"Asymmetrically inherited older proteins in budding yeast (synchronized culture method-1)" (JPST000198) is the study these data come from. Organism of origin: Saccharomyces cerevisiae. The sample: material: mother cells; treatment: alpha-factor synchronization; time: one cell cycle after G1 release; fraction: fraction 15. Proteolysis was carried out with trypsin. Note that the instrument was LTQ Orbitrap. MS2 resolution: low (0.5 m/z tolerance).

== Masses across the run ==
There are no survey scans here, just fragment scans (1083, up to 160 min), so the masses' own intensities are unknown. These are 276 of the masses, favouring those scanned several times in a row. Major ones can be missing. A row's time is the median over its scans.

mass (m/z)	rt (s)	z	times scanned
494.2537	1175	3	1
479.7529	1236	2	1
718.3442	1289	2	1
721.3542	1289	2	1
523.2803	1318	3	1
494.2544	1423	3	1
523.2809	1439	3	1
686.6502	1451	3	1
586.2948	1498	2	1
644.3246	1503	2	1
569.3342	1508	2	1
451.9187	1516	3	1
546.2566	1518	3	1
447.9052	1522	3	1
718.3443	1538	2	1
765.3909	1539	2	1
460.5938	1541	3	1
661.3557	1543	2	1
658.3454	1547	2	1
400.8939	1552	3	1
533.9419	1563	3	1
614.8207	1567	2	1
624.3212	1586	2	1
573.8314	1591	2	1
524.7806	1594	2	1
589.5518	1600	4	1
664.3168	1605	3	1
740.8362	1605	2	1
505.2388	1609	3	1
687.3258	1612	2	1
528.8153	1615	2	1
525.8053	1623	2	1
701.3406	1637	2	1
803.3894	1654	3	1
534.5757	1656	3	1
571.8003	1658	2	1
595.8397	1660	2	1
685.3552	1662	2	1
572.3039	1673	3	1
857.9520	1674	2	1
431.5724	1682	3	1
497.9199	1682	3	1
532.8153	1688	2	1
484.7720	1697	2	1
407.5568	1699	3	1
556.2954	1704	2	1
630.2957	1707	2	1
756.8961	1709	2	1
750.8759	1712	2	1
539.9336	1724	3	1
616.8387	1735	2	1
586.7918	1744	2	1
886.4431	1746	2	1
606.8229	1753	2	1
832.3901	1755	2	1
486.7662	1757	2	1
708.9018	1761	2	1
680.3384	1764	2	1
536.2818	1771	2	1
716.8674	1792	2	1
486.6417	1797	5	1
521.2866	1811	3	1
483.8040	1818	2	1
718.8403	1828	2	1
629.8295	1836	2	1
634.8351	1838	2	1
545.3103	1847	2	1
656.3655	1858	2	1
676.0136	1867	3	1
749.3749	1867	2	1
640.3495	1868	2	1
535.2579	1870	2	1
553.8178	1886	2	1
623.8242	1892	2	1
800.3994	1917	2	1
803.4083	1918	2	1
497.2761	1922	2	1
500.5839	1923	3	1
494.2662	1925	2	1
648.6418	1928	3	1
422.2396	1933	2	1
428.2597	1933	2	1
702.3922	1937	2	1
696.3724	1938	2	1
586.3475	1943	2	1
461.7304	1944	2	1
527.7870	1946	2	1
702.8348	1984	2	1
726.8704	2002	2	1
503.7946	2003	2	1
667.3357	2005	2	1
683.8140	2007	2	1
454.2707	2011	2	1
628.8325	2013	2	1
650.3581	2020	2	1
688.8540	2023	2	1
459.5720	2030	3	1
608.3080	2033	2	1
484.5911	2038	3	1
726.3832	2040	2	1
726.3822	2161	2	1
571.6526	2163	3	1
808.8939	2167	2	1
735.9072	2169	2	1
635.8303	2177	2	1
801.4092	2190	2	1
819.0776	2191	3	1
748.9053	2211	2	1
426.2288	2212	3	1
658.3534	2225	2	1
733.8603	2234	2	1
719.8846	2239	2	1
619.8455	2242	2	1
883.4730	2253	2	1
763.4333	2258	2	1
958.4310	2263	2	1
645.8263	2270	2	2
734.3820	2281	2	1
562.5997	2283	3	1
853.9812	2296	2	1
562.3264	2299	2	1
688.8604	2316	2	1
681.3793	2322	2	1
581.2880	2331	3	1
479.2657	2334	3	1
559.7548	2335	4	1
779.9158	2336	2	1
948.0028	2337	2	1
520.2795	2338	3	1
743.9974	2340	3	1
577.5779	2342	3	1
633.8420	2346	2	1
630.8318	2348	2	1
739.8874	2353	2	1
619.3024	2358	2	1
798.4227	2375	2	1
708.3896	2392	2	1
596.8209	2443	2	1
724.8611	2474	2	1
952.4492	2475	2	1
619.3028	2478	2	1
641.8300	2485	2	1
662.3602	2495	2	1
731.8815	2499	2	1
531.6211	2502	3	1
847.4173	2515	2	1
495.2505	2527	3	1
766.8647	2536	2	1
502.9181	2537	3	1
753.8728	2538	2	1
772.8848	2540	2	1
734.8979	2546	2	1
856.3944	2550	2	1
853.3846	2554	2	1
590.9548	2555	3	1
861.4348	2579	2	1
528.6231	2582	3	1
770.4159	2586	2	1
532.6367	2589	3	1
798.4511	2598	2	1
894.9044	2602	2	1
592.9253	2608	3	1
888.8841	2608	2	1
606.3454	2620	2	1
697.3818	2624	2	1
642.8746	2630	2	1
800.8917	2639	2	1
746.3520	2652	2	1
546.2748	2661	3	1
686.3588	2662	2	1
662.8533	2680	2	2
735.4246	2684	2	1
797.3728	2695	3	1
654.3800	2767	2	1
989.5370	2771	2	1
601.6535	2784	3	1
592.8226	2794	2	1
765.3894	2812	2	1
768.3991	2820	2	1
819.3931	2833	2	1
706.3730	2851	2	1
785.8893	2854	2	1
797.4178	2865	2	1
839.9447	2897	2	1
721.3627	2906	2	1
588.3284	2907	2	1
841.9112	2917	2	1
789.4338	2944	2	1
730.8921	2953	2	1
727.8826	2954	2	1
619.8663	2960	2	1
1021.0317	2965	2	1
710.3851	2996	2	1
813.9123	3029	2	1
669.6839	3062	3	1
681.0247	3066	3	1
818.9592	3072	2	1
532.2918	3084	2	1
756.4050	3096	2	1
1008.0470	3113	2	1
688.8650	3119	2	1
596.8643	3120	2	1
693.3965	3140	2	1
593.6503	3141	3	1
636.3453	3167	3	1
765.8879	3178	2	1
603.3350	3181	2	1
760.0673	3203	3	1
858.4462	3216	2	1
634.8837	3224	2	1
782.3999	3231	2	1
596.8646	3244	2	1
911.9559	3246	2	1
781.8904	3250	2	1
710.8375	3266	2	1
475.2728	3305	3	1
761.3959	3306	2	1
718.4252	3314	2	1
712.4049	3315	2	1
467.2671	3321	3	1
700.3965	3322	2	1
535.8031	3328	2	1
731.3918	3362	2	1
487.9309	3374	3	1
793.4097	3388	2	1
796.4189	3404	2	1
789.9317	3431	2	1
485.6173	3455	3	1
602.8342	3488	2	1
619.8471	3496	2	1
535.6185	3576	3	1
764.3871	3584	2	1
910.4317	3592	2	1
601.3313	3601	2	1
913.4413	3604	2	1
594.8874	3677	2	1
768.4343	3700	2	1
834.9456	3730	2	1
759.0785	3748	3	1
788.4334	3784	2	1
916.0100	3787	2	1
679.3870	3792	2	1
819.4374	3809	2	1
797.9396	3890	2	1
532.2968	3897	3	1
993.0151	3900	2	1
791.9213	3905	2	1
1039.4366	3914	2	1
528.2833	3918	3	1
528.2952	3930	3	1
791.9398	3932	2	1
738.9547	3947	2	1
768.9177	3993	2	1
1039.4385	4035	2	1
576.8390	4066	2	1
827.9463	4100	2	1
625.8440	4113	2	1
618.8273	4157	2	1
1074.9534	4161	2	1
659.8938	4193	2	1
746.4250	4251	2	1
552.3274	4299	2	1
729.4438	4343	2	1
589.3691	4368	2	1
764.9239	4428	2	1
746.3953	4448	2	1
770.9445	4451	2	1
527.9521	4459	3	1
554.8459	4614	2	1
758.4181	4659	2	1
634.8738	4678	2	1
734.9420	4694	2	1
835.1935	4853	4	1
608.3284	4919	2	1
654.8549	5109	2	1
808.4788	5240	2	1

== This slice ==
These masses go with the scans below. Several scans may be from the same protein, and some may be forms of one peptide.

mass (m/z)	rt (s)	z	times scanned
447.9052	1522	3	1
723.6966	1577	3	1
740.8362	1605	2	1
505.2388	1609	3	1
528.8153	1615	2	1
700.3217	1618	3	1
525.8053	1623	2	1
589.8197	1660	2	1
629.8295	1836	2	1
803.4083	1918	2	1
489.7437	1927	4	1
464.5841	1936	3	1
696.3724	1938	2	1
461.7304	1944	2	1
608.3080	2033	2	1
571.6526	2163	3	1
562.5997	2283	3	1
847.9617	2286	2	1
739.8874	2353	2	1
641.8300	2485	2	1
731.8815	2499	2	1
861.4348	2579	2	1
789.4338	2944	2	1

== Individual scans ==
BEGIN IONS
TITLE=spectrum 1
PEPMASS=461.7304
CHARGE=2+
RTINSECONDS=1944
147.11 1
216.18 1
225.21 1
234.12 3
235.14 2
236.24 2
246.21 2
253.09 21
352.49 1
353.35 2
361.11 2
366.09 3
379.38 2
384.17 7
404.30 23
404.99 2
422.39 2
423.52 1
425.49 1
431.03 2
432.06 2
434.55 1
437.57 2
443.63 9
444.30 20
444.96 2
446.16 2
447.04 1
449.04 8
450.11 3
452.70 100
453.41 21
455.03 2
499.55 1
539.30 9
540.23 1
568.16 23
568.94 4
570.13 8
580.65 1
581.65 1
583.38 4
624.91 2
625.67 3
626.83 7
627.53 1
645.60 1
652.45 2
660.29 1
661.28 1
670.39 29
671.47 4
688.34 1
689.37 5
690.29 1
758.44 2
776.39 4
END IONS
Peptide call: DHMWLSK[Label:13C(6)]
Confidence in the match: 95%
Protein: Actin-related protein 2 (ARP2, P32381)
Marked peaks: 539.30 is y4, 670.39 is y5, 404.30 is y6++, 253.09 is b2, 384.17 is b3, 570.13 is b4, 366.09 is b3-H2O, 452.70 is p-H2O++, 540.23 is y4 isotope, 671.47 is y5 isotope

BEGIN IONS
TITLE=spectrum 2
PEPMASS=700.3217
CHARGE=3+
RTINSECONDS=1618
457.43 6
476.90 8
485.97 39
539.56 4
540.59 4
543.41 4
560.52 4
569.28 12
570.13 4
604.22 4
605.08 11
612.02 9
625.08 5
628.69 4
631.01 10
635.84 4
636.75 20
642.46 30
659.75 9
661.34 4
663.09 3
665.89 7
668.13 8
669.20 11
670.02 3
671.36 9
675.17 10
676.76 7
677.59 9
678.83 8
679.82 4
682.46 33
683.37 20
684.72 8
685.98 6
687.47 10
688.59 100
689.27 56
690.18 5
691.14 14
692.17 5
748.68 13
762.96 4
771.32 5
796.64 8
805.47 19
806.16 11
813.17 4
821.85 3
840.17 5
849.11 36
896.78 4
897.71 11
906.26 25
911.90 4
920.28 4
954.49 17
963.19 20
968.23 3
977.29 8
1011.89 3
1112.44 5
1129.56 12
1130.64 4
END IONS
Peptide call: SSNNSNSSVHDFGAHTPVNK
Confidence in the match: 99%
Protein: Serine/threonine-protein kinase RIM15 (RIM15, P43565)
Marked peaks: 457.43 is y4, 485.97 is y9++, 543.41 is y10++, 612.02 is y11++, 661.34 is y12++, 748.68 is y14++, 849.11 is y16++, 906.26 is y17++, 963.19 is y18++, 642.46 is y18+++, 604.22 is b6, 691.14 is b7, 1129.56 is b11, 771.32 is b15++, 821.85 is b16++, 977.29 is b19++, 805.47 is y15++ or y8-H2O, 692.17 is b7 isotope, 1130.64 is b11 isotope

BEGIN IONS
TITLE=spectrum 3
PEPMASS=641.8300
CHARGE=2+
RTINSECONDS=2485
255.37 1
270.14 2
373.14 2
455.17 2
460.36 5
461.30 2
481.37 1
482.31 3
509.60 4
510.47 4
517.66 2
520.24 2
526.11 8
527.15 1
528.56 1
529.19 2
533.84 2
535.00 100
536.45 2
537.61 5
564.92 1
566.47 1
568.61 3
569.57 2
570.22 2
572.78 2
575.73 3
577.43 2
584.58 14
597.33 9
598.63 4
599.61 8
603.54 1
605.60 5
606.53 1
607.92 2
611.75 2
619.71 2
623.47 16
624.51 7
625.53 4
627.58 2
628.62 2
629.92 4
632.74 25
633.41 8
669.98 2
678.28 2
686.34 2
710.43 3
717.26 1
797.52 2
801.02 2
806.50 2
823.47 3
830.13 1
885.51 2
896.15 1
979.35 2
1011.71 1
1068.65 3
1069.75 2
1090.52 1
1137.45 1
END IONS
Peptide call: DVPNFIHSTPR
Confidence in the match: 99%
Protein: Chaotic nuclear migration protein 67 (CNM67, P53865)
Marked peaks: 373.14 is y3, 460.36 is y4, 597.33 is y5, 710.43 is y6, 1068.65 is y9, 535.00 is y9++, 584.58 is y10++, 823.47 is b7, 526.11 is y9-H2O++, 632.74 is p-H2O++, 461.30 is y4 isotope, 1069.75 is y9 isotope

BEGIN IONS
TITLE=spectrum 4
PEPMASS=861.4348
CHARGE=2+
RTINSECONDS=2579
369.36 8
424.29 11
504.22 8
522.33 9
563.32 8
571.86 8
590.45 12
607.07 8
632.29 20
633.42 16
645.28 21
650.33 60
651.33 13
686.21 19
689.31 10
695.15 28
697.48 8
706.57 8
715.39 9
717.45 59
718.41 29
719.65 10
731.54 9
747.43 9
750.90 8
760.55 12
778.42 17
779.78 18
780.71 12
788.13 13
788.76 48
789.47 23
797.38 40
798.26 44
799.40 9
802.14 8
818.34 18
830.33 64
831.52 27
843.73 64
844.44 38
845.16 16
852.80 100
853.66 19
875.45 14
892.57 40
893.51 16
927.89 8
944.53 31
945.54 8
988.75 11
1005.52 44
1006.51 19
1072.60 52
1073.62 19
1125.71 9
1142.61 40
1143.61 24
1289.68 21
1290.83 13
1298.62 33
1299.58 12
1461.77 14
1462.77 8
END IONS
Peptide call: FGEVFHINKPEYNK
Confidence in the match: 99%
Protein: Phosducin-like protein 2 (PLP2, Q12017)
Marked peaks: 424.29 is y3, 650.33 is y5, 778.42 is y6, 892.57 is y7, 1005.52 is y8, 1142.61 is y9, 571.86 is y9++, 1289.68 is y10, 645.28 is y10++, 695.15 is y11++, 788.13 is y13++, 717.45 is b6, 830.33 is b7, 944.53 is b8, 1072.60 is b9, 1298.62 is b11, 1461.77 is b12, 731.54 is b12++, 632.29 is y5-H2O, 875.45 is y7-NH3, 689.31 is a6, 852.80 is p-H2O++, 651.33 is y5 isotope, 718.41 is b6 isotope, 831.52 is b7 isotope, 893.51 is y7 isotope, 945.54 is b8 isotope, 1006.51 is y8 isotope, 1073.62 is b9 isotope, 1143.61 is y9 isotope, 1290.83 is y10 isotope, 1299.58 is b11 isotope, 1462.77 is b12 isotope

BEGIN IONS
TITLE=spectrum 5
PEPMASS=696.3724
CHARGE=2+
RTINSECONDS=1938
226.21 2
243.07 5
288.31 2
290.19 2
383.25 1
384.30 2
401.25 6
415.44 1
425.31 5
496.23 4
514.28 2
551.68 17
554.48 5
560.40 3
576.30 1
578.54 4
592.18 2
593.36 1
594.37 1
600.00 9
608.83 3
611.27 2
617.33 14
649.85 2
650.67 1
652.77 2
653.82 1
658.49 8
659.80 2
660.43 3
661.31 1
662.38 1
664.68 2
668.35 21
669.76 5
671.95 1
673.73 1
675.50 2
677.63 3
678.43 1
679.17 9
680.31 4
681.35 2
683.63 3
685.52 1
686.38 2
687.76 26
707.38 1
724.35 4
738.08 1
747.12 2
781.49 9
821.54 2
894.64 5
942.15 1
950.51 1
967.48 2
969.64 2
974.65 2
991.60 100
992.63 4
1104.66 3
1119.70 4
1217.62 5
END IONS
Peptide call: SANQPLINEHLR
Confidence in the match: 99%
Protein: Chitin synthase regulator SKT5 (SKT5, P34226)
Marked peaks: 425.31 is y3, 554.48 is y4, 668.35 is y5, 781.49 is y6, 894.64 is y7, 991.60 is y8, 1119.70 is y9, 560.40 is y9++, 617.33 is y10++, 401.25 is b4, 611.27 is b6, 724.35 is b7, 967.48 is b9, 1104.66 is b10, 1217.62 is b11, 974.65 is y8-NH3, 384.30 is b4-NH3, 687.76 is p-H2O++, 992.63 is y8 isotope

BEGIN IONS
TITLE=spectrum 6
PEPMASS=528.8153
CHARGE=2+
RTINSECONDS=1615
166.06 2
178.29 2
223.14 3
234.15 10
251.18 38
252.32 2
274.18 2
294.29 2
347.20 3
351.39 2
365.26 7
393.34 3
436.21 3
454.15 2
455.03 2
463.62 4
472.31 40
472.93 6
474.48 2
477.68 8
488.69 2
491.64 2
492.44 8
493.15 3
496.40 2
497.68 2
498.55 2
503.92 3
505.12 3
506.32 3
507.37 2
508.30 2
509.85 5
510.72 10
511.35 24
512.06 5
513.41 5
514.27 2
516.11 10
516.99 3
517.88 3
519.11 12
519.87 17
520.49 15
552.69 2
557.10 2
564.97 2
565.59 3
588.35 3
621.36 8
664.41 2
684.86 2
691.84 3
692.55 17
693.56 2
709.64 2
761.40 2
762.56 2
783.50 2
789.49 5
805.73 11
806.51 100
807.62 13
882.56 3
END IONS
Peptide call: IHNAEVLVR[Label:13C(6)]
Confidence in the match: 99%
Protein: Ribosome-interacting GTPase 2 (RBG2, P53295)
Marked peaks: 393.34 is y3, 492.44 is y4, 621.36 is y5, 692.55 is y6, 806.51 is y7, 472.31 is y8++, 251.18 is b2, 365.26 is b3, 436.21 is b4, 664.41 is b6, 789.49 is y7-NH3, 234.15 is b2-NH3, 347.20 is b3-H2O, 223.14 is a2, 519.87 is p-H2O++, 693.56 is y6 isotope, 807.62 is y7 isotope

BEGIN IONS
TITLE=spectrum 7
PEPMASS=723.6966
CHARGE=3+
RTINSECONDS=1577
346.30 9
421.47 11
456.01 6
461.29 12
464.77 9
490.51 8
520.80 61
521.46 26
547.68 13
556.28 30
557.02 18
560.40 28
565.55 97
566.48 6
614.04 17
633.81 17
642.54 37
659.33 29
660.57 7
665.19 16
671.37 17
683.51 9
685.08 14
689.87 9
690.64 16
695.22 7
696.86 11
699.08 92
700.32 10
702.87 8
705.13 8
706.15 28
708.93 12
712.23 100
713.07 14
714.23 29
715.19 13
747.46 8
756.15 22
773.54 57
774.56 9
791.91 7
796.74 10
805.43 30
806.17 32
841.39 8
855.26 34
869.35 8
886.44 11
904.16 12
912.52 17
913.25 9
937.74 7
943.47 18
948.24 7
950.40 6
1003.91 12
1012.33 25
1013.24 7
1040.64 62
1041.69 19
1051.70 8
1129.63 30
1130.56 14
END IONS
Peptide call: SAHHIHSASSNPGINVVDAQK
Confidence in the match: 99%
Protein: Transposon Ty1-GR2 Gag-Pol polyprotein (TY1B-GR2, Q12269) (or a close relative)
Marked peaks: 346.30 is y3, 461.29 is y4, 560.40 is y5, 659.33 is y6, 773.54 is y7, 886.44 is y8, 943.47 is y9, 1040.64 is y10, 520.80 is y10++, 869.35 is y17++, 937.74 is y18++, 671.37 is y19+++, 683.51 is b6, 841.39 is b8, 421.47 is b8++, 464.77 is b9++, 1129.63 is b11, 565.55 is b11++, 614.04 is b12++, 642.54 is b13++, 699.08 is b14++, 756.15 is b15++, 805.43 is b16++, 855.26 is b17++, 912.52 is b18++, 948.24 is b19++, 1012.33 is b20++, 556.28 is b11-H2O++, 774.56 is y7 isotope, 1130.56 is b11 isotope

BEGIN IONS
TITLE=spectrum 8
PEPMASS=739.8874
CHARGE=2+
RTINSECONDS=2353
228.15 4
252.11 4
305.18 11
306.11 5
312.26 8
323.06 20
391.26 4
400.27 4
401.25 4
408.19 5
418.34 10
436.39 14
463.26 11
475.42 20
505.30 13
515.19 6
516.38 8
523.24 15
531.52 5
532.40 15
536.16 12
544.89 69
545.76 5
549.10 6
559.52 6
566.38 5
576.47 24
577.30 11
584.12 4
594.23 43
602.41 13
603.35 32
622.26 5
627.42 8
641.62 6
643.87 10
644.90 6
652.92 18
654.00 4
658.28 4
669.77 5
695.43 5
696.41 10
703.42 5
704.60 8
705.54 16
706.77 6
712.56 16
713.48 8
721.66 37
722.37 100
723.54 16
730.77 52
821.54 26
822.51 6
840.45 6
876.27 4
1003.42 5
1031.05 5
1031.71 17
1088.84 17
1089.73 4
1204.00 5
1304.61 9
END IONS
Peptide call: SSTDGPIVLQYHR[Label:13C(6)]
Confidence in the match: 98%
Protein: tRNA (uracil(54)-C(5))-methyltransferase (TRM2, P33753)
Marked peaks: 722.37 is y5, 821.54 is y6, 1031.71 is y8, 516.38 is y8++, 1088.84 is y9, 544.89 is y9++, 602.41 is y10++, 1304.61 is y11, 652.92 is y11++, 696.41 is y12++, 391.26 is b4, 658.28 is b7, 463.26 is y3-H2O, 704.60 is y5-H2O, 705.54 is y5-NH3, 643.87 is y11-H2O++, 730.77 is p-H2O++, 723.54 is y5 isotope, 822.51 is y6 isotope, 1089.73 is y9 isotope

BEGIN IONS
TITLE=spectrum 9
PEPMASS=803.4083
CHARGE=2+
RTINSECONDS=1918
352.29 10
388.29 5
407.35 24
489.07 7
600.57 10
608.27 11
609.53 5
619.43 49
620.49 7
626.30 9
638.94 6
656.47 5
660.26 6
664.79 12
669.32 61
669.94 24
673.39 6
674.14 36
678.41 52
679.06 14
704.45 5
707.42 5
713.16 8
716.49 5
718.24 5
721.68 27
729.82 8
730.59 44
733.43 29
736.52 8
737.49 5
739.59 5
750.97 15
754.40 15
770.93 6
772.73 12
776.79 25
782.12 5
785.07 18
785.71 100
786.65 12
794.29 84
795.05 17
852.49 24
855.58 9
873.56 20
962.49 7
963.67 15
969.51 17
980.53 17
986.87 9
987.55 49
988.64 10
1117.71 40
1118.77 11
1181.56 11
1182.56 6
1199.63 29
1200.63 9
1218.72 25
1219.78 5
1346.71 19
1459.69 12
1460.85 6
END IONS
Peptide call: YSHTHQLNPDFIK[Label:13C(6)]
Confidence in the match: 99%
Protein: Acetolactate synthase catalytic subunit, mitochondrial (ILV2, P07342)
Marked peaks: 739.59 is y6, 852.49 is y7, 980.53 is y8, 1117.71 is y9, 1218.72 is y10, 678.41 is y11++, 388.29 is b3, 626.30 is b5, 754.40 is b6, 962.49 is y8-H2O, 713.16 is y12-H2O++, 608.27 is b5-H2O, 736.52 is b6-H2O, 794.29 is p-H2O++, 1118.77 is y9 isotope, 1219.78 is y10 isotope

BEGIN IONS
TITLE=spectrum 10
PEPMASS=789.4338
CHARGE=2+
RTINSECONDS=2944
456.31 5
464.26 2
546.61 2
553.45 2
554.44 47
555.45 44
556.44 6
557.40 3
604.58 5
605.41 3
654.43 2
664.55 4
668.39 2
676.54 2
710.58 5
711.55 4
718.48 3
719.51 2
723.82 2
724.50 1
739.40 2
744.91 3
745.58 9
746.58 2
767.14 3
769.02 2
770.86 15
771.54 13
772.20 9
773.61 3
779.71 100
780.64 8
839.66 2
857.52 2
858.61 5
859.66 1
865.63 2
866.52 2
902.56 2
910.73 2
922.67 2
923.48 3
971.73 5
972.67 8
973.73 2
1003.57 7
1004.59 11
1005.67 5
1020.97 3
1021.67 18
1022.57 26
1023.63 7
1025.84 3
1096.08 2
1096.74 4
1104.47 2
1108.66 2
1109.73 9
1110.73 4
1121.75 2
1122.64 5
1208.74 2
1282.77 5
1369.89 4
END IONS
Peptide call: AHSSVADAYLTPVIK[Label:13C(6)]
Confidence in the match: 65%
Protein: 5-oxoprolinase (OXP1, P28273), if the peptide is right
Marked peaks: 910.73 is y8, 1096.74 is y10, 1282.77 is y12, 1369.89 is y13, 668.39 is b7, 739.40 is b8

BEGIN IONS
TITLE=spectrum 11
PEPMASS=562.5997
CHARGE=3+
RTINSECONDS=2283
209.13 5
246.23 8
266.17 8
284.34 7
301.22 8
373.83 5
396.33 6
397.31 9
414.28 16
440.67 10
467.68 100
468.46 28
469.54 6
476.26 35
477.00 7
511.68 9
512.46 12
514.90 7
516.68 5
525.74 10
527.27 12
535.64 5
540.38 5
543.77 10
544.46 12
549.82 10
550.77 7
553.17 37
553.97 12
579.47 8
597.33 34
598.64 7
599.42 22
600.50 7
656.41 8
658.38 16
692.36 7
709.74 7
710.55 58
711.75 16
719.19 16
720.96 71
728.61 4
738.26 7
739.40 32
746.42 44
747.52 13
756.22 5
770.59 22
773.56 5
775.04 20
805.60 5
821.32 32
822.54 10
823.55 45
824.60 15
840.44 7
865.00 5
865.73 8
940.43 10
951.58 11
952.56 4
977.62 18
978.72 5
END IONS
Peptide call: unassigned

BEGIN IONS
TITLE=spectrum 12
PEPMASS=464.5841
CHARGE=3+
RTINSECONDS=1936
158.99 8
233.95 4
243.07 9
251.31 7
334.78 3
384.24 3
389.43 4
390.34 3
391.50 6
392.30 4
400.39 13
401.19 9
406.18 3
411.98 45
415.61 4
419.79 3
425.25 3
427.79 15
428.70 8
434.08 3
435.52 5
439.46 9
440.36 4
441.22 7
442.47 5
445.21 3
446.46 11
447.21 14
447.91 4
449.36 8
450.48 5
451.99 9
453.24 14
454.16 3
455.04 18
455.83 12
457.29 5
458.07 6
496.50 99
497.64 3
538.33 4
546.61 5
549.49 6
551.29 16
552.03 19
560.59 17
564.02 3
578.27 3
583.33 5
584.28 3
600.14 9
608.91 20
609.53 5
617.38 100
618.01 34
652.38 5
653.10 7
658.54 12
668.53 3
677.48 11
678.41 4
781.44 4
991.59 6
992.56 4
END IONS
The same neutral mass as scan 5, in a different charge state and at about the same time. Shared peaks include scan 5's y3, y5, y6, y8, y9++ and y10++.
Peptide call: SANQPLINEHLR
Confidence in the match: 99%
Protein: Chitin synthase regulator SKT5 (SKT5, P34226)
Marked peaks: 425.25 is y3, 668.53 is y5, 781.44 is y6, 391.50 is y6++, 447.91 is y7++, 991.59 is y8, 496.50 is y8++, 560.59 is y9++, 617.38 is y10++, 411.98 is y10+++, 653.10 is y11++, 158.99 is b2, 419.79 is b8++, 551.29 is y9-H2O++, 384.24 is b4-NH3, 992.56 is y8 isotope

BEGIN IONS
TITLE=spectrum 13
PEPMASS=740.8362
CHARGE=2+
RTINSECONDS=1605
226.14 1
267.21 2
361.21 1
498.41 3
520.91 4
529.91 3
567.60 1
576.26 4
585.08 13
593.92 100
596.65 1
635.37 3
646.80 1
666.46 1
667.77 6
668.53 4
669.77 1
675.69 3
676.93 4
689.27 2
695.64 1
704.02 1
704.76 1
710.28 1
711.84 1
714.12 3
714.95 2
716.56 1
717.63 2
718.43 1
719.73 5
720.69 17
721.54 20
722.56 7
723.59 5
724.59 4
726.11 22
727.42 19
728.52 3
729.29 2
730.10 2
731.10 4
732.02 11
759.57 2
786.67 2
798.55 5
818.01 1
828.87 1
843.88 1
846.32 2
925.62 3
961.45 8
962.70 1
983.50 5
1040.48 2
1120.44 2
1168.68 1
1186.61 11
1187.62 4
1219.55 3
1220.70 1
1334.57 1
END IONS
Peptide call: MYPQYYHHVDK
Confidence in the match: 99%
Protein: CRAL-TRIO domain-containing protein YKL091C (YKL091C, P33324)
Marked peaks: 361.21 is y3, 498.41 is y4, 635.37 is y5, 798.55 is y6, 961.45 is y7, 1186.61 is y9, 593.92 is y9++, 983.50 is b7, 1219.55 is b9, 1334.57 is b10, 667.77 is b10++, 585.08 is y9-H2O++, 267.21 is a2, 732.02 is p-H2O++, 1187.62 is y9 isotope, 1220.70 is b9 isotope

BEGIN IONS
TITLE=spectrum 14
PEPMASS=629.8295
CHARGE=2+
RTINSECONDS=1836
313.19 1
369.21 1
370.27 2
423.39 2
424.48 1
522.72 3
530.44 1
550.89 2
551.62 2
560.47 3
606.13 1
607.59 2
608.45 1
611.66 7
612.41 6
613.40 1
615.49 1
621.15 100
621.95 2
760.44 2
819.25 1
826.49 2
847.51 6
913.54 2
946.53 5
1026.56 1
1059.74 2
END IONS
Peptide call: QAIVSEAHTFR
Confidence in the match: 99%
Protein: Actin-regulating kinase 1 (ARK1, P53974)
Marked peaks: 560.47 is y4, 760.44 is y6, 847.51 is y7, 946.53 is y8, 1059.74 is y9, 621.15 is p-H2O++

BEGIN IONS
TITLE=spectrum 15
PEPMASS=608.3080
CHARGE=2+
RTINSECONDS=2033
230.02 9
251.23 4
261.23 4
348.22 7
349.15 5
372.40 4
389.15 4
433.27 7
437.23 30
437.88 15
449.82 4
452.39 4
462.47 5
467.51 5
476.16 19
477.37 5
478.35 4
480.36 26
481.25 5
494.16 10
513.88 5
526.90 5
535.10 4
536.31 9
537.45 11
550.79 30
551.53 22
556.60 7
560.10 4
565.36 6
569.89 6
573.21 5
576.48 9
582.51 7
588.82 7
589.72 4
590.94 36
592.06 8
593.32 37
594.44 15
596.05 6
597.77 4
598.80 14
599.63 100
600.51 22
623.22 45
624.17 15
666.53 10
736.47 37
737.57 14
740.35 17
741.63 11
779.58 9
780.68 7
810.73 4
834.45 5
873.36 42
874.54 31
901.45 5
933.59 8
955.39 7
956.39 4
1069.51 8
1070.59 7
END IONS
Peptide call: DNIHIFSQNK
Confidence in the match: 99%
Protein: Ribonuclease Z (TRZ1, P36159)
Marked peaks: 261.23 is y2, 389.15 is y3, 476.16 is y4, 623.22 is y5, 736.47 is y6, 873.36 is y7, 437.23 is y7++, 494.16 is y8++, 550.79 is y9++, 230.02 is b2, 480.36 is b4, 593.32 is b5, 740.35 is b6, 955.39 is b8, 1069.51 is b9, 599.63 is p-H2O++, 481.25 is b4 isotope, 594.44 is b5 isotope, 624.17 is y5 isotope, 737.57 is y6 isotope, 956.39 is b8 isotope, 1070.59 is b9 isotope

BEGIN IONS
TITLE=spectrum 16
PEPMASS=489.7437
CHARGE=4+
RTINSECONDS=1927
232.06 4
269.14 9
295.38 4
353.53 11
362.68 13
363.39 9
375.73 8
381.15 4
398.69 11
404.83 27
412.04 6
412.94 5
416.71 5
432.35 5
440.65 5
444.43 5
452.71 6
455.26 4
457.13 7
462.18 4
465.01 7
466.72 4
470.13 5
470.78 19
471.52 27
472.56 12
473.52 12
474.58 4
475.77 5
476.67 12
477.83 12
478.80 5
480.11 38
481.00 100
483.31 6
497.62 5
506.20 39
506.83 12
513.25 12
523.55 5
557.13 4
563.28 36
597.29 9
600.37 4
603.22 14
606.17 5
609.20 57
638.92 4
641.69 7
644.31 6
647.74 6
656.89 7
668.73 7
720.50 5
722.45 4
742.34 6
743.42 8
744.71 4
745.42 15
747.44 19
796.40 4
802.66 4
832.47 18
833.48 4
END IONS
Peptide call: MHLQDK[Label:13C(6)]DHISTMC[Carbamidomethyl]LSK[Label:13C(6)]
Confidence in the match: 99%
Protein: Translation initiation factor eIF2B subunit epsilon (GCD6, P32501)
Marked peaks: 513.25 is y4, 644.31 is y5, 745.42 is y6, 832.47 is y7, 609.20 is y15+++, 269.14 is b2, 506.20 is b8++, 404.83 is b10+++, 656.89 is b11++, 722.45 is b12++, 563.28 is b9++ or y14+++, 597.29 is a5 or b10-H2O++, 833.48 is y7 isotope

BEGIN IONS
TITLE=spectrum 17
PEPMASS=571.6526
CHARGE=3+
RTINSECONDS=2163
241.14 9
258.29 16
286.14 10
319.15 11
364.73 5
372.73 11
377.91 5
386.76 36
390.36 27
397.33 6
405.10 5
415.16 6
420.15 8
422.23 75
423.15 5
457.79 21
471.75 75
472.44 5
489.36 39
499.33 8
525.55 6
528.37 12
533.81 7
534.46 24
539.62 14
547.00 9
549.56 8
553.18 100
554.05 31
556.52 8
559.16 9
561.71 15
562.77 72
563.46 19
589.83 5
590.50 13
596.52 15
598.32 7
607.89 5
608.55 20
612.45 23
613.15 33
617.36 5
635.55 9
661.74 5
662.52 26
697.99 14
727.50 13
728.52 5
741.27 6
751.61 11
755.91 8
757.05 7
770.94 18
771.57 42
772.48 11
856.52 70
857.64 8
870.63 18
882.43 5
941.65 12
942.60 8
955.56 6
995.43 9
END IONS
Peptide call: R[Label:13C(6)]LEETHAVYLVASGR[Label:13C(6)]
Confidence in the match: 99%
Protein: Aspartate aminotransferase, cytoplasmic (AAT2, P23542)
Marked peaks: 608.55 is y6, 771.57 is y7, 870.63 is y8, 941.65 is y9, 534.46 is b4, 635.55 is b5, 422.23 is b7++, 553.18 is b9++, 258.29 is b2-H2O, 617.36 is b5-H2O, 471.75 is y9++ or b8++, 590.50 is y11++ or y6-H2O

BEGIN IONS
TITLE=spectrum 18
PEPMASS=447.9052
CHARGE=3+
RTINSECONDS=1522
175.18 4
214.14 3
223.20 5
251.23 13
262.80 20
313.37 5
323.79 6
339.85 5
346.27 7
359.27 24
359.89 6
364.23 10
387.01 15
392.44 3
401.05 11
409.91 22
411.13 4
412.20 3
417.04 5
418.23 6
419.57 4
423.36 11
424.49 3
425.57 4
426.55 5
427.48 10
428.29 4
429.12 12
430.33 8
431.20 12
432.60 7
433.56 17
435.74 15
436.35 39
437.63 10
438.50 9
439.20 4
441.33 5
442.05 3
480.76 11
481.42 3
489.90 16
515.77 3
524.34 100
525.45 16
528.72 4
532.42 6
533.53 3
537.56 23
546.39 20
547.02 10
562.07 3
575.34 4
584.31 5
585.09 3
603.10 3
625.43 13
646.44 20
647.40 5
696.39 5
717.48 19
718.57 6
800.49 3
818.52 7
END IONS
Peptide call: HLLPANATPHDR
Confidence in the match: 99%
Protein: Chromatin structure-remodeling complex subunit RSC2 (RSC2, Q06488)
Marked peaks: 175.18 is y1, 524.34 is y4, 262.80 is y4++, 625.43 is y5, 696.39 is y6, 441.33 is y8++, 489.90 is y9++, 546.39 is y10++, 251.23 is b2, 364.23 is b3, 532.42 is b5, 646.44 is b6, 323.79 is b6++, 717.48 is b7, 359.27 is b7++, 818.52 is b8, 409.91 is b8++, 480.76 is y9-H2O++, 346.27 is b3-H2O, 800.49 is b8-H2O, 223.20 is a2, 525.45 is y4 isotope, 647.40 is b6 isotope, 718.57 is b7 isotope

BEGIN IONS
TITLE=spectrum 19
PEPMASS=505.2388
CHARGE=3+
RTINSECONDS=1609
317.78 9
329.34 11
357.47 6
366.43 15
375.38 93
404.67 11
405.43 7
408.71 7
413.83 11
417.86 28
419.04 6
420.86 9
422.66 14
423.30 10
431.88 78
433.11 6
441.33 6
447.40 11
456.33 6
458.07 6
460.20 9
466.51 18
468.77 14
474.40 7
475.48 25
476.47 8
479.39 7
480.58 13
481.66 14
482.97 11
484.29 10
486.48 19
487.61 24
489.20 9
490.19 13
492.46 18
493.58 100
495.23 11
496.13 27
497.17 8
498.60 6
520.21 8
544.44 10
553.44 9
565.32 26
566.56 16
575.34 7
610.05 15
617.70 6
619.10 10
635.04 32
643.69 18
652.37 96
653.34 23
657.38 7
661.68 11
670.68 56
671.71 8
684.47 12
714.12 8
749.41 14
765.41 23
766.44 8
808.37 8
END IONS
Peptide call: SSAHHNDLSSSLMK
Confidence in the match: 99%
Protein: Trehalose synthase complex regulatory subunit TPS3 (TPS3, P38426)
Marked peaks: 565.32 is y5, 652.37 is y6, 765.41 is y7, 635.04 is y11++, 670.68 is y12++, 714.12 is y13++, 520.21 is b5, 749.41 is b7, 431.88 is b8++, 475.48 is b9++, 619.10 is b12++, 684.47 is b13++, 375.38 is b7++ or b11+++, 653.34 is y6 isotope, 766.44 is y7 isotope

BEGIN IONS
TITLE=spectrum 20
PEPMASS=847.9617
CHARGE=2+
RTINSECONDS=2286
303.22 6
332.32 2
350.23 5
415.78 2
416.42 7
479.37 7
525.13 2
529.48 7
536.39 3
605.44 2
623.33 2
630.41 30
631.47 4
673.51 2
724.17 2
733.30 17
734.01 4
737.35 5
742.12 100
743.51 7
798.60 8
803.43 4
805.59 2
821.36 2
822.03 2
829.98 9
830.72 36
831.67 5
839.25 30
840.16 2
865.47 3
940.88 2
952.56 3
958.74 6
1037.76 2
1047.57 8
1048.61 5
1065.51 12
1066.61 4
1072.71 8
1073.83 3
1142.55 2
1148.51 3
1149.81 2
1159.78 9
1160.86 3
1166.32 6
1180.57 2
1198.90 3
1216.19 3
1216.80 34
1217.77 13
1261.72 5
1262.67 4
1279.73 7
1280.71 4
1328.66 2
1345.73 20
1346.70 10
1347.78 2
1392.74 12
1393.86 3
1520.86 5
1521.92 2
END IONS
Peptide call: VLHEGSNQSITLIQR
Confidence in the match: 99%
Protein: Protein LSM12 (LSM12, P38828)
Marked peaks: 303.22 is y2, 416.42 is y3, 529.48 is y4, 630.41 is y5, 743.51 is y6, 830.72 is y7, 958.74 is y8, 1072.71 is y9, 1159.78 is y10, 1216.80 is y11, 1345.73 is y12, 742.12 is y13++, 798.60 is y14++, 350.23 is b3, 479.37 is b4, 536.39 is b5, 623.33 is b6, 737.35 is b7, 865.47 is b8, 952.56 is b9, 1065.51 is b10, 1279.73 is b12, 1392.74 is b13, 1520.86 is b14, 332.32 is b3-H2O, 605.44 is b6-H2O, 1047.57 is b10-H2O, 1148.51 is b11-H2O, 1261.72 is b12-H2O, 733.30 is y13-H2O++ or y13-NH3++, 839.25 is p-H2O++, 631.47 is y5 isotope, 831.67 is y7 isotope, 1066.61 is b10 isotope, 1073.83 is y9 isotope, 1160.86 is y10 isotope, 1217.77 is y11 isotope, 1280.71 is b12 isotope, 1346.70 is y12 isotope, 1393.86 is b13 isotope, 1521.92 is b14 isotope

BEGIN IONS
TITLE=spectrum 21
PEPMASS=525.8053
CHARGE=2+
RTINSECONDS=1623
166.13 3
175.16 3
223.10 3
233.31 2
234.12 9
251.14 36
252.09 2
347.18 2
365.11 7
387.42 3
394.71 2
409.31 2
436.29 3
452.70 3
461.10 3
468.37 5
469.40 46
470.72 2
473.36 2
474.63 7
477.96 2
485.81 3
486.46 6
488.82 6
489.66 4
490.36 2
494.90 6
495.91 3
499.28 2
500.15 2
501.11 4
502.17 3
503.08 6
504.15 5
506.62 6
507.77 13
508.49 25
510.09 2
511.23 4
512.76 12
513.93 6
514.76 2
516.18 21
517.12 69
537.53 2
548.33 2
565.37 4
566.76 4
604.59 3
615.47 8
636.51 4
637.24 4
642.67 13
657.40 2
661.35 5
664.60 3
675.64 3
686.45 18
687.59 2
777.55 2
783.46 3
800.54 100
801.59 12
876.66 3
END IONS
Against scan 6, the neutral mass is about 6.02 Da lighter. Recurring here: that scan's b2 and b4. Moved by the same mass: scan 6's y3 to 387.42, y4 to 486.46, y5 to 615.47, y6 to 686.45, y7 to 800.54.
Peptide call: IHNAEVLVR
Confidence in the match: 99%
Protein: Ribosome-interacting GTPase 2 (RBG2, P53295)
Marked peaks: 175.16 is y1, 387.42 is y3, 486.46 is y4, 615.47 is y5, 686.45 is y6, 800.54 is y7, 469.40 is y8++, 251.14 is b2, 436.29 is b4, 565.37 is b5, 777.55 is b7, 876.66 is b8, 468.37 is y4-H2O, 783.46 is y7-NH3, 234.12 is b2-NH3, 347.18 is b3-H2O, 548.33 is b5-NH3, 223.10 is a2, 517.12 is p-H2O++, 687.59 is y6 isotope, 801.59 is y7 isotope

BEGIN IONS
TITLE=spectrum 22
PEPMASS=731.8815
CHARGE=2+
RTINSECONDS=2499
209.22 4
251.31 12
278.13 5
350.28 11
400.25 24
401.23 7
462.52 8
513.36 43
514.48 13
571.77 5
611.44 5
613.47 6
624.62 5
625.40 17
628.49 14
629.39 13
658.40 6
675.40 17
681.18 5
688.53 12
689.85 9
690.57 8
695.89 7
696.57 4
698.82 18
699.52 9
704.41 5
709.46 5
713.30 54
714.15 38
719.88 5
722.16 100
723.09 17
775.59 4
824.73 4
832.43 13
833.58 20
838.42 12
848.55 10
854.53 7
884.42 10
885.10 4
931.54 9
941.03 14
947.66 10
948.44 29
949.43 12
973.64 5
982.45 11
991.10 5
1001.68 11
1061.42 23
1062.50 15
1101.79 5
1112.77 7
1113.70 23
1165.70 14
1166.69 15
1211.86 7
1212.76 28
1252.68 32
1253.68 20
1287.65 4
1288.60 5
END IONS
Peptide call: IHVMQNDYPALR[Label:13C(6)]
Confidence in the match: 99%
Protein: Nicotinamide mononucleotide adenylyltransferase (POF1, P25576)
Marked peaks: 462.52 is y4, 625.40 is y5, 854.53 is y7, 1113.70 is y9, 1212.76 is y10, 675.40 is y11++, 251.31 is b2, 350.28 is b3, 838.42 is b7, 1001.68 is b8, 973.64 is a8

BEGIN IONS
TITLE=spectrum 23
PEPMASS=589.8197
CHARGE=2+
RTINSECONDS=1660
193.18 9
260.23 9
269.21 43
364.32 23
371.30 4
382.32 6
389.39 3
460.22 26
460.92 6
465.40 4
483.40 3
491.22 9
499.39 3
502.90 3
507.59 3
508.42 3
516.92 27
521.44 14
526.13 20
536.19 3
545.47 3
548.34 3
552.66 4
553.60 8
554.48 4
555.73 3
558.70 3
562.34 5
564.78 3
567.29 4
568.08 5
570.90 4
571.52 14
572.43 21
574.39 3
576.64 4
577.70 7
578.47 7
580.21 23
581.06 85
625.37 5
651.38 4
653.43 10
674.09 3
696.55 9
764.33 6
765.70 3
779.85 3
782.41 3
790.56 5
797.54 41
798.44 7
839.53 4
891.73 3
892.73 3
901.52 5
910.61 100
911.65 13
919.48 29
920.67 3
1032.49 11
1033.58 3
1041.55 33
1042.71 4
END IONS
Peptide call: HMLTAVHELK
Confidence in the match: 99%
Protein: Pentafunctional AROM polypeptide (ARO1, P08566)
Marked peaks: 260.23 is y2, 389.39 is y3, 696.55 is y6, 797.54 is y7, 910.61 is y8, 1041.55 is y9, 521.44 is y9++, 269.21 is b2, 382.32 is b3, 483.40 is b4, 653.43 is b6, 790.56 is b7, 919.48 is b8, 460.22 is b8++, 1032.49 is b9, 516.92 is b9++, 371.30 is y3-H2O, 508.42 is y4-H2O, 364.32 is b3-H2O, 465.40 is b4-H2O, 901.52 is b8-H2O, 581.06 is p-H2O++, 798.44 is y7 isotope, 911.65 is y8 isotope, 920.67 is b8 isotope, 1033.58 is b9 isotope, 1042.71 is y9 isotope

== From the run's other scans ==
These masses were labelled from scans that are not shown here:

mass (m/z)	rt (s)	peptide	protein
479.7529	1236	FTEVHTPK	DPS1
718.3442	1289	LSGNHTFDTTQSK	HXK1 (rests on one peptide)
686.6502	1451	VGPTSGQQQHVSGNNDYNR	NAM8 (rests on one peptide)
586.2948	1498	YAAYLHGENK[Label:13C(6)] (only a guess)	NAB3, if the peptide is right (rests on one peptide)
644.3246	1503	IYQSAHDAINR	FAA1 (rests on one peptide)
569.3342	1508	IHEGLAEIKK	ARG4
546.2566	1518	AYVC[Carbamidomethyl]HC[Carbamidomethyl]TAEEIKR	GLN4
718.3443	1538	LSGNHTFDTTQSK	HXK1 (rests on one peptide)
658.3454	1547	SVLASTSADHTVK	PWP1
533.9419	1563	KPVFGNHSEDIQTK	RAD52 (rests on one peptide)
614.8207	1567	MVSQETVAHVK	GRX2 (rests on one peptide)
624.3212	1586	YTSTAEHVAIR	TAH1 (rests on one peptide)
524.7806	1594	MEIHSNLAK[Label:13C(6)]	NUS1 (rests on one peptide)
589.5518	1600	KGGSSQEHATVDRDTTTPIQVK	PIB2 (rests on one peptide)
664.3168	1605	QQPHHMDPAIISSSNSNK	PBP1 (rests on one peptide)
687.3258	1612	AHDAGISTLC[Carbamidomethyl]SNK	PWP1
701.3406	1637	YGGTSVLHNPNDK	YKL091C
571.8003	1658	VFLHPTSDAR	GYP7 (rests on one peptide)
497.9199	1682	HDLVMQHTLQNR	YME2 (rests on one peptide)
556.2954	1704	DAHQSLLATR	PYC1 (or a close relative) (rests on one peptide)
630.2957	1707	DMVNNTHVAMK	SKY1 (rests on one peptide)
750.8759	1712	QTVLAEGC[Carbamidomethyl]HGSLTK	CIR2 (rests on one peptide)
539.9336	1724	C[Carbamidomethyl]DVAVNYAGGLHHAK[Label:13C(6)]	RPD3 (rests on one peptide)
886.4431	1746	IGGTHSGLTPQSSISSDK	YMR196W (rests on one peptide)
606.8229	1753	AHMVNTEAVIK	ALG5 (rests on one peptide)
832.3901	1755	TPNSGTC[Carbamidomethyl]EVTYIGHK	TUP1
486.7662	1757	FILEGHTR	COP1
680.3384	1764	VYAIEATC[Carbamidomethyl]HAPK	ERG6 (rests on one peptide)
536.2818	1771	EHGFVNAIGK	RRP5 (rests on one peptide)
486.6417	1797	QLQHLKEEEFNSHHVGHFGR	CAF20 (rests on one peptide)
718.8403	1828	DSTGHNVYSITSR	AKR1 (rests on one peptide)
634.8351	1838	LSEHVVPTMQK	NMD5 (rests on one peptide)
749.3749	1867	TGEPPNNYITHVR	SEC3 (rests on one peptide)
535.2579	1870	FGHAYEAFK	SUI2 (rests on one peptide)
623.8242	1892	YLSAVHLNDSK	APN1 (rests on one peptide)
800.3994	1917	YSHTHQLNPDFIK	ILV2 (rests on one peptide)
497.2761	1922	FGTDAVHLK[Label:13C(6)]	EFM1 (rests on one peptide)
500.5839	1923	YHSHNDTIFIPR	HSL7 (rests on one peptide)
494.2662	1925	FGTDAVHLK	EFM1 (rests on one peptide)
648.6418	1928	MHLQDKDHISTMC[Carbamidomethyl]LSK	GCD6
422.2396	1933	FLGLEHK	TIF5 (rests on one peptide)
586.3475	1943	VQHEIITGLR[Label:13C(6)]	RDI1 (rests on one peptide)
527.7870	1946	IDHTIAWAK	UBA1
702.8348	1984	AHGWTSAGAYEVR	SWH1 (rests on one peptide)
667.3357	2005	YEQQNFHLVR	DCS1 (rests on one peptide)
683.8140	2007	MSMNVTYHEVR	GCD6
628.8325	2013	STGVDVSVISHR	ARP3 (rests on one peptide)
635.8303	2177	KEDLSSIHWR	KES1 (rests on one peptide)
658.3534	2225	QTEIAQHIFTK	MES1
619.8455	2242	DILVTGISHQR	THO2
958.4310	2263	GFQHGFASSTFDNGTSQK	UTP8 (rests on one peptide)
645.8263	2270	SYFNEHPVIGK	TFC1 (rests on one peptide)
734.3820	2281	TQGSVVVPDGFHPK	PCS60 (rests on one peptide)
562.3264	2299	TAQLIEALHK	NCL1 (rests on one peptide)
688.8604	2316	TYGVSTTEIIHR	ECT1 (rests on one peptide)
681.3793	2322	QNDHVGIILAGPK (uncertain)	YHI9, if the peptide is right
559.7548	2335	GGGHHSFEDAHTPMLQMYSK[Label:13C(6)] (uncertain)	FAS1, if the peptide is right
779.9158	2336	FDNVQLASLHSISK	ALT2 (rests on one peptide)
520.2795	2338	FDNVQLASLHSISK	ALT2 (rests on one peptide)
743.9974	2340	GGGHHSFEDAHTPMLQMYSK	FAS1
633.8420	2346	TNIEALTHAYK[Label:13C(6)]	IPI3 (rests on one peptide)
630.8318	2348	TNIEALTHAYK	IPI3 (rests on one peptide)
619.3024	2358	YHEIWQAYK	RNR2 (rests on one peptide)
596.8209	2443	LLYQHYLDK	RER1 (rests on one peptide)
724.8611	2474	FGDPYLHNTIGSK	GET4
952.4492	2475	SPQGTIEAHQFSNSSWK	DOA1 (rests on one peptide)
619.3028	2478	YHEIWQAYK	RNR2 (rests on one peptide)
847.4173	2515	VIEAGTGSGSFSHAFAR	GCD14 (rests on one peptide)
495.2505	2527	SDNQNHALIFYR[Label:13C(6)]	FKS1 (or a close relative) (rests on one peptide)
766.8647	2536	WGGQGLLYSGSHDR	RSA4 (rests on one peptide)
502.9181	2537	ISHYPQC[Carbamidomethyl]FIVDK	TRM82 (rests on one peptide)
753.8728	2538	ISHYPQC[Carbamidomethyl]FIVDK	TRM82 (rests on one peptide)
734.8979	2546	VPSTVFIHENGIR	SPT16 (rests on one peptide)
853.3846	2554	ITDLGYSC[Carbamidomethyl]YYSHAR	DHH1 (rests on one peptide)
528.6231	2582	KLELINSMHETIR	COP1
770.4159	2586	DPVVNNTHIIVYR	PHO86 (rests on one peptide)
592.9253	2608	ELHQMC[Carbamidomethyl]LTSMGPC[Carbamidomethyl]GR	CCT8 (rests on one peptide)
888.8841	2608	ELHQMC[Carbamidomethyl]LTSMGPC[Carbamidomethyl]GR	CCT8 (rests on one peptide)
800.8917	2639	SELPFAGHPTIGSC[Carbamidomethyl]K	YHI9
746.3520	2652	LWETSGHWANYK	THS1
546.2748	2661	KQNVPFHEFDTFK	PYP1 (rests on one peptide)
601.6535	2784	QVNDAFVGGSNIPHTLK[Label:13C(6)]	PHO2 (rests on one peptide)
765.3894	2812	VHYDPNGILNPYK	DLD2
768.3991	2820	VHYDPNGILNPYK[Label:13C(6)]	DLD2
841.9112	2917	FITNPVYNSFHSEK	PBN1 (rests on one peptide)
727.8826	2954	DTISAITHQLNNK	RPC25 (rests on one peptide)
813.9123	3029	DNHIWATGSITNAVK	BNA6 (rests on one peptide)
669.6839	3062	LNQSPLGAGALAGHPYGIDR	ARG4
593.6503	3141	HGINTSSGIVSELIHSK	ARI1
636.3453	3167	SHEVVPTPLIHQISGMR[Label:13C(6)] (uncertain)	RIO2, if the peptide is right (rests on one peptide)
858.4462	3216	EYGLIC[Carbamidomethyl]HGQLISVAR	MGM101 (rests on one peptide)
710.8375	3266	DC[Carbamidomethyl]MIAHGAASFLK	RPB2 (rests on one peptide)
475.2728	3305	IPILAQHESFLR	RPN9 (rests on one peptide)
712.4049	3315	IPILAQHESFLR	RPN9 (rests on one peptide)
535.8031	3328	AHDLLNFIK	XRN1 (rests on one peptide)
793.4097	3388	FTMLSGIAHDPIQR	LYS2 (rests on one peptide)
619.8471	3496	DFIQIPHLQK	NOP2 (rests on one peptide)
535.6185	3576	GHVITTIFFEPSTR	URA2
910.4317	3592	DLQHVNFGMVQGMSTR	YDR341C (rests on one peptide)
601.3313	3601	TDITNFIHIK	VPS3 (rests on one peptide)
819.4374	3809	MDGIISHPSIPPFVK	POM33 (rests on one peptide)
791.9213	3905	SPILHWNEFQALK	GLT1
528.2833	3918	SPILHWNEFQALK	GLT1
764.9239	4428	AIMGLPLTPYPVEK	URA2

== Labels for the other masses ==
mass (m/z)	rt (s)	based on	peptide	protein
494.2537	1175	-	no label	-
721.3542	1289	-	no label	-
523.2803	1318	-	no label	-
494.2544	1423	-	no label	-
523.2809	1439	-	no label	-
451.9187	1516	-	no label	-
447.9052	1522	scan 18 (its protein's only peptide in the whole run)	HLLPANATPHDR	RSC2 (rests on one peptide)
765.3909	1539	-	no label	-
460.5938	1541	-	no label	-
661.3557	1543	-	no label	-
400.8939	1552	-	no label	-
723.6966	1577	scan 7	SAHHIHSASSNPGINVVDAQK	TY1B-GR2 (or a close relative)
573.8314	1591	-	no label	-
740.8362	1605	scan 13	MYPQYYHHVDK	YKL091C
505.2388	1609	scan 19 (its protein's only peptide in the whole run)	SSAHHNDLSSSLMK	TPS3 (rests on one peptide)
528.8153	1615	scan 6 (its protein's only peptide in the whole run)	IHNAEVLVR[Label:13C(6)]	RBG2 (rests on one peptide)
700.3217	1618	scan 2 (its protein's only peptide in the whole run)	SSNNSNSSVHDFGAHTPVNK	RIM15 (rests on one peptide)
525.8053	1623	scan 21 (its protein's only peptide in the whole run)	IHNAEVLVR	RBG2 (rests on one peptide)
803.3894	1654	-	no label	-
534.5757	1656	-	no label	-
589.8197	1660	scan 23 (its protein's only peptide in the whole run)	HMLTAVHELK	ARO1 (rests on one peptide)
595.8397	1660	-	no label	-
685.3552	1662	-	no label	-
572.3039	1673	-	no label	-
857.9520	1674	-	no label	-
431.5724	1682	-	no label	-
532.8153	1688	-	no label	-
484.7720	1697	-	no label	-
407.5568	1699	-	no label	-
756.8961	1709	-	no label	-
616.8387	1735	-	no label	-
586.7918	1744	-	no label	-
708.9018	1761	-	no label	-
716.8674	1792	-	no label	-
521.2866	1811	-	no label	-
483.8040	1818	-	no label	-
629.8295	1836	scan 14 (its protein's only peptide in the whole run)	QAIVSEAHTFR	ARK1 (rests on one peptide)
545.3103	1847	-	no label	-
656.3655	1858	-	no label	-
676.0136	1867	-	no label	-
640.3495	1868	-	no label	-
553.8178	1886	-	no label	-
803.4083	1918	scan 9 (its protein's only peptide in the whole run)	YSHTHQLNPDFIK[Label:13C(6)]	ILV2 (rests on one peptide)
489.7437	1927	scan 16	MHLQDK[Label:13C(6)]DHISTMC[Carbamidomethyl]LSK[Label:13C(6)]	GCD6
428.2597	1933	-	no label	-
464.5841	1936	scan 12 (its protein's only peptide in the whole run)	SANQPLINEHLR	SKT5 (rests on one peptide)
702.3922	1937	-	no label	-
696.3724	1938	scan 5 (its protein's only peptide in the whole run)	SANQPLINEHLR	SKT5 (rests on one peptide)
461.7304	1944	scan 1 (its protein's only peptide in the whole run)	DHMWLSK[Label:13C(6)]	ARP2 (rests on one peptide)
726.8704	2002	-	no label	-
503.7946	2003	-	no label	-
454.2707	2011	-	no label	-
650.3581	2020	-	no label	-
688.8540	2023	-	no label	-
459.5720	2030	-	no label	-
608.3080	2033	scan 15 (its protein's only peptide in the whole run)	DNIHIFSQNK	TRZ1 (rests on one peptide)
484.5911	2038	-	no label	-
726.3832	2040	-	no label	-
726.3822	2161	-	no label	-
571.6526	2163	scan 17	R[Label:13C(6)]LEETHAVYLVASGR[Label:13C(6)]	AAT2
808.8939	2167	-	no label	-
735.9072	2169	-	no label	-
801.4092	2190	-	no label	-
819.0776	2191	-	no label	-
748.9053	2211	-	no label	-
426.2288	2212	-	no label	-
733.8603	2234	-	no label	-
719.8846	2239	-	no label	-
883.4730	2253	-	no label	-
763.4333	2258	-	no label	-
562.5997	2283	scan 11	no label	-
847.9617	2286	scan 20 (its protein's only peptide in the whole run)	VLHEGSNQSITLIQR	LSM12 (rests on one peptide)
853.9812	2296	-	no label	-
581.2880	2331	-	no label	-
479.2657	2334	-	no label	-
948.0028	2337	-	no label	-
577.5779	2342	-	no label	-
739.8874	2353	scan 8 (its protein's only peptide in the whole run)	SSTDGPIVLQYHR[Label:13C(6)]	TRM2 (rests on one peptide)
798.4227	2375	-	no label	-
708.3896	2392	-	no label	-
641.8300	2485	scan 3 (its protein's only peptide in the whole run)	DVPNFIHSTPR	CNM67 (rests on one peptide)
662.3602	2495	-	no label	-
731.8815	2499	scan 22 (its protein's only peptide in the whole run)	IHVMQNDYPALR[Label:13C(6)]	POF1 (rests on one peptide)
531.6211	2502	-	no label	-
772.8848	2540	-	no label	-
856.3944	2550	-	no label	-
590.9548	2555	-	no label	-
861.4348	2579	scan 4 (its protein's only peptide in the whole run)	FGEVFHINKPEYNK	PLP2 (rests on one peptide)
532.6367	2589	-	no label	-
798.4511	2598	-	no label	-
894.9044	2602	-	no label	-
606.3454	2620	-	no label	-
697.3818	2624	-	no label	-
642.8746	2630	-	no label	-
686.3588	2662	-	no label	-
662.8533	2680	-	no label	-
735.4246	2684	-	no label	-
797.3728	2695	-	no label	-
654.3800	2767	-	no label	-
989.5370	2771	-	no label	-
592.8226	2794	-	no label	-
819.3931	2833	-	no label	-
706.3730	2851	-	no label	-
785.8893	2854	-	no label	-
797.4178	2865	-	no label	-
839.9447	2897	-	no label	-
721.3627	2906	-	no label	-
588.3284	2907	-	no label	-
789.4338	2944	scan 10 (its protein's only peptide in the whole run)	AHSSVADAYLTPVIK[Label:13C(6)] (uncertain)	OXP1, if the peptide is right (rests on one peptide)
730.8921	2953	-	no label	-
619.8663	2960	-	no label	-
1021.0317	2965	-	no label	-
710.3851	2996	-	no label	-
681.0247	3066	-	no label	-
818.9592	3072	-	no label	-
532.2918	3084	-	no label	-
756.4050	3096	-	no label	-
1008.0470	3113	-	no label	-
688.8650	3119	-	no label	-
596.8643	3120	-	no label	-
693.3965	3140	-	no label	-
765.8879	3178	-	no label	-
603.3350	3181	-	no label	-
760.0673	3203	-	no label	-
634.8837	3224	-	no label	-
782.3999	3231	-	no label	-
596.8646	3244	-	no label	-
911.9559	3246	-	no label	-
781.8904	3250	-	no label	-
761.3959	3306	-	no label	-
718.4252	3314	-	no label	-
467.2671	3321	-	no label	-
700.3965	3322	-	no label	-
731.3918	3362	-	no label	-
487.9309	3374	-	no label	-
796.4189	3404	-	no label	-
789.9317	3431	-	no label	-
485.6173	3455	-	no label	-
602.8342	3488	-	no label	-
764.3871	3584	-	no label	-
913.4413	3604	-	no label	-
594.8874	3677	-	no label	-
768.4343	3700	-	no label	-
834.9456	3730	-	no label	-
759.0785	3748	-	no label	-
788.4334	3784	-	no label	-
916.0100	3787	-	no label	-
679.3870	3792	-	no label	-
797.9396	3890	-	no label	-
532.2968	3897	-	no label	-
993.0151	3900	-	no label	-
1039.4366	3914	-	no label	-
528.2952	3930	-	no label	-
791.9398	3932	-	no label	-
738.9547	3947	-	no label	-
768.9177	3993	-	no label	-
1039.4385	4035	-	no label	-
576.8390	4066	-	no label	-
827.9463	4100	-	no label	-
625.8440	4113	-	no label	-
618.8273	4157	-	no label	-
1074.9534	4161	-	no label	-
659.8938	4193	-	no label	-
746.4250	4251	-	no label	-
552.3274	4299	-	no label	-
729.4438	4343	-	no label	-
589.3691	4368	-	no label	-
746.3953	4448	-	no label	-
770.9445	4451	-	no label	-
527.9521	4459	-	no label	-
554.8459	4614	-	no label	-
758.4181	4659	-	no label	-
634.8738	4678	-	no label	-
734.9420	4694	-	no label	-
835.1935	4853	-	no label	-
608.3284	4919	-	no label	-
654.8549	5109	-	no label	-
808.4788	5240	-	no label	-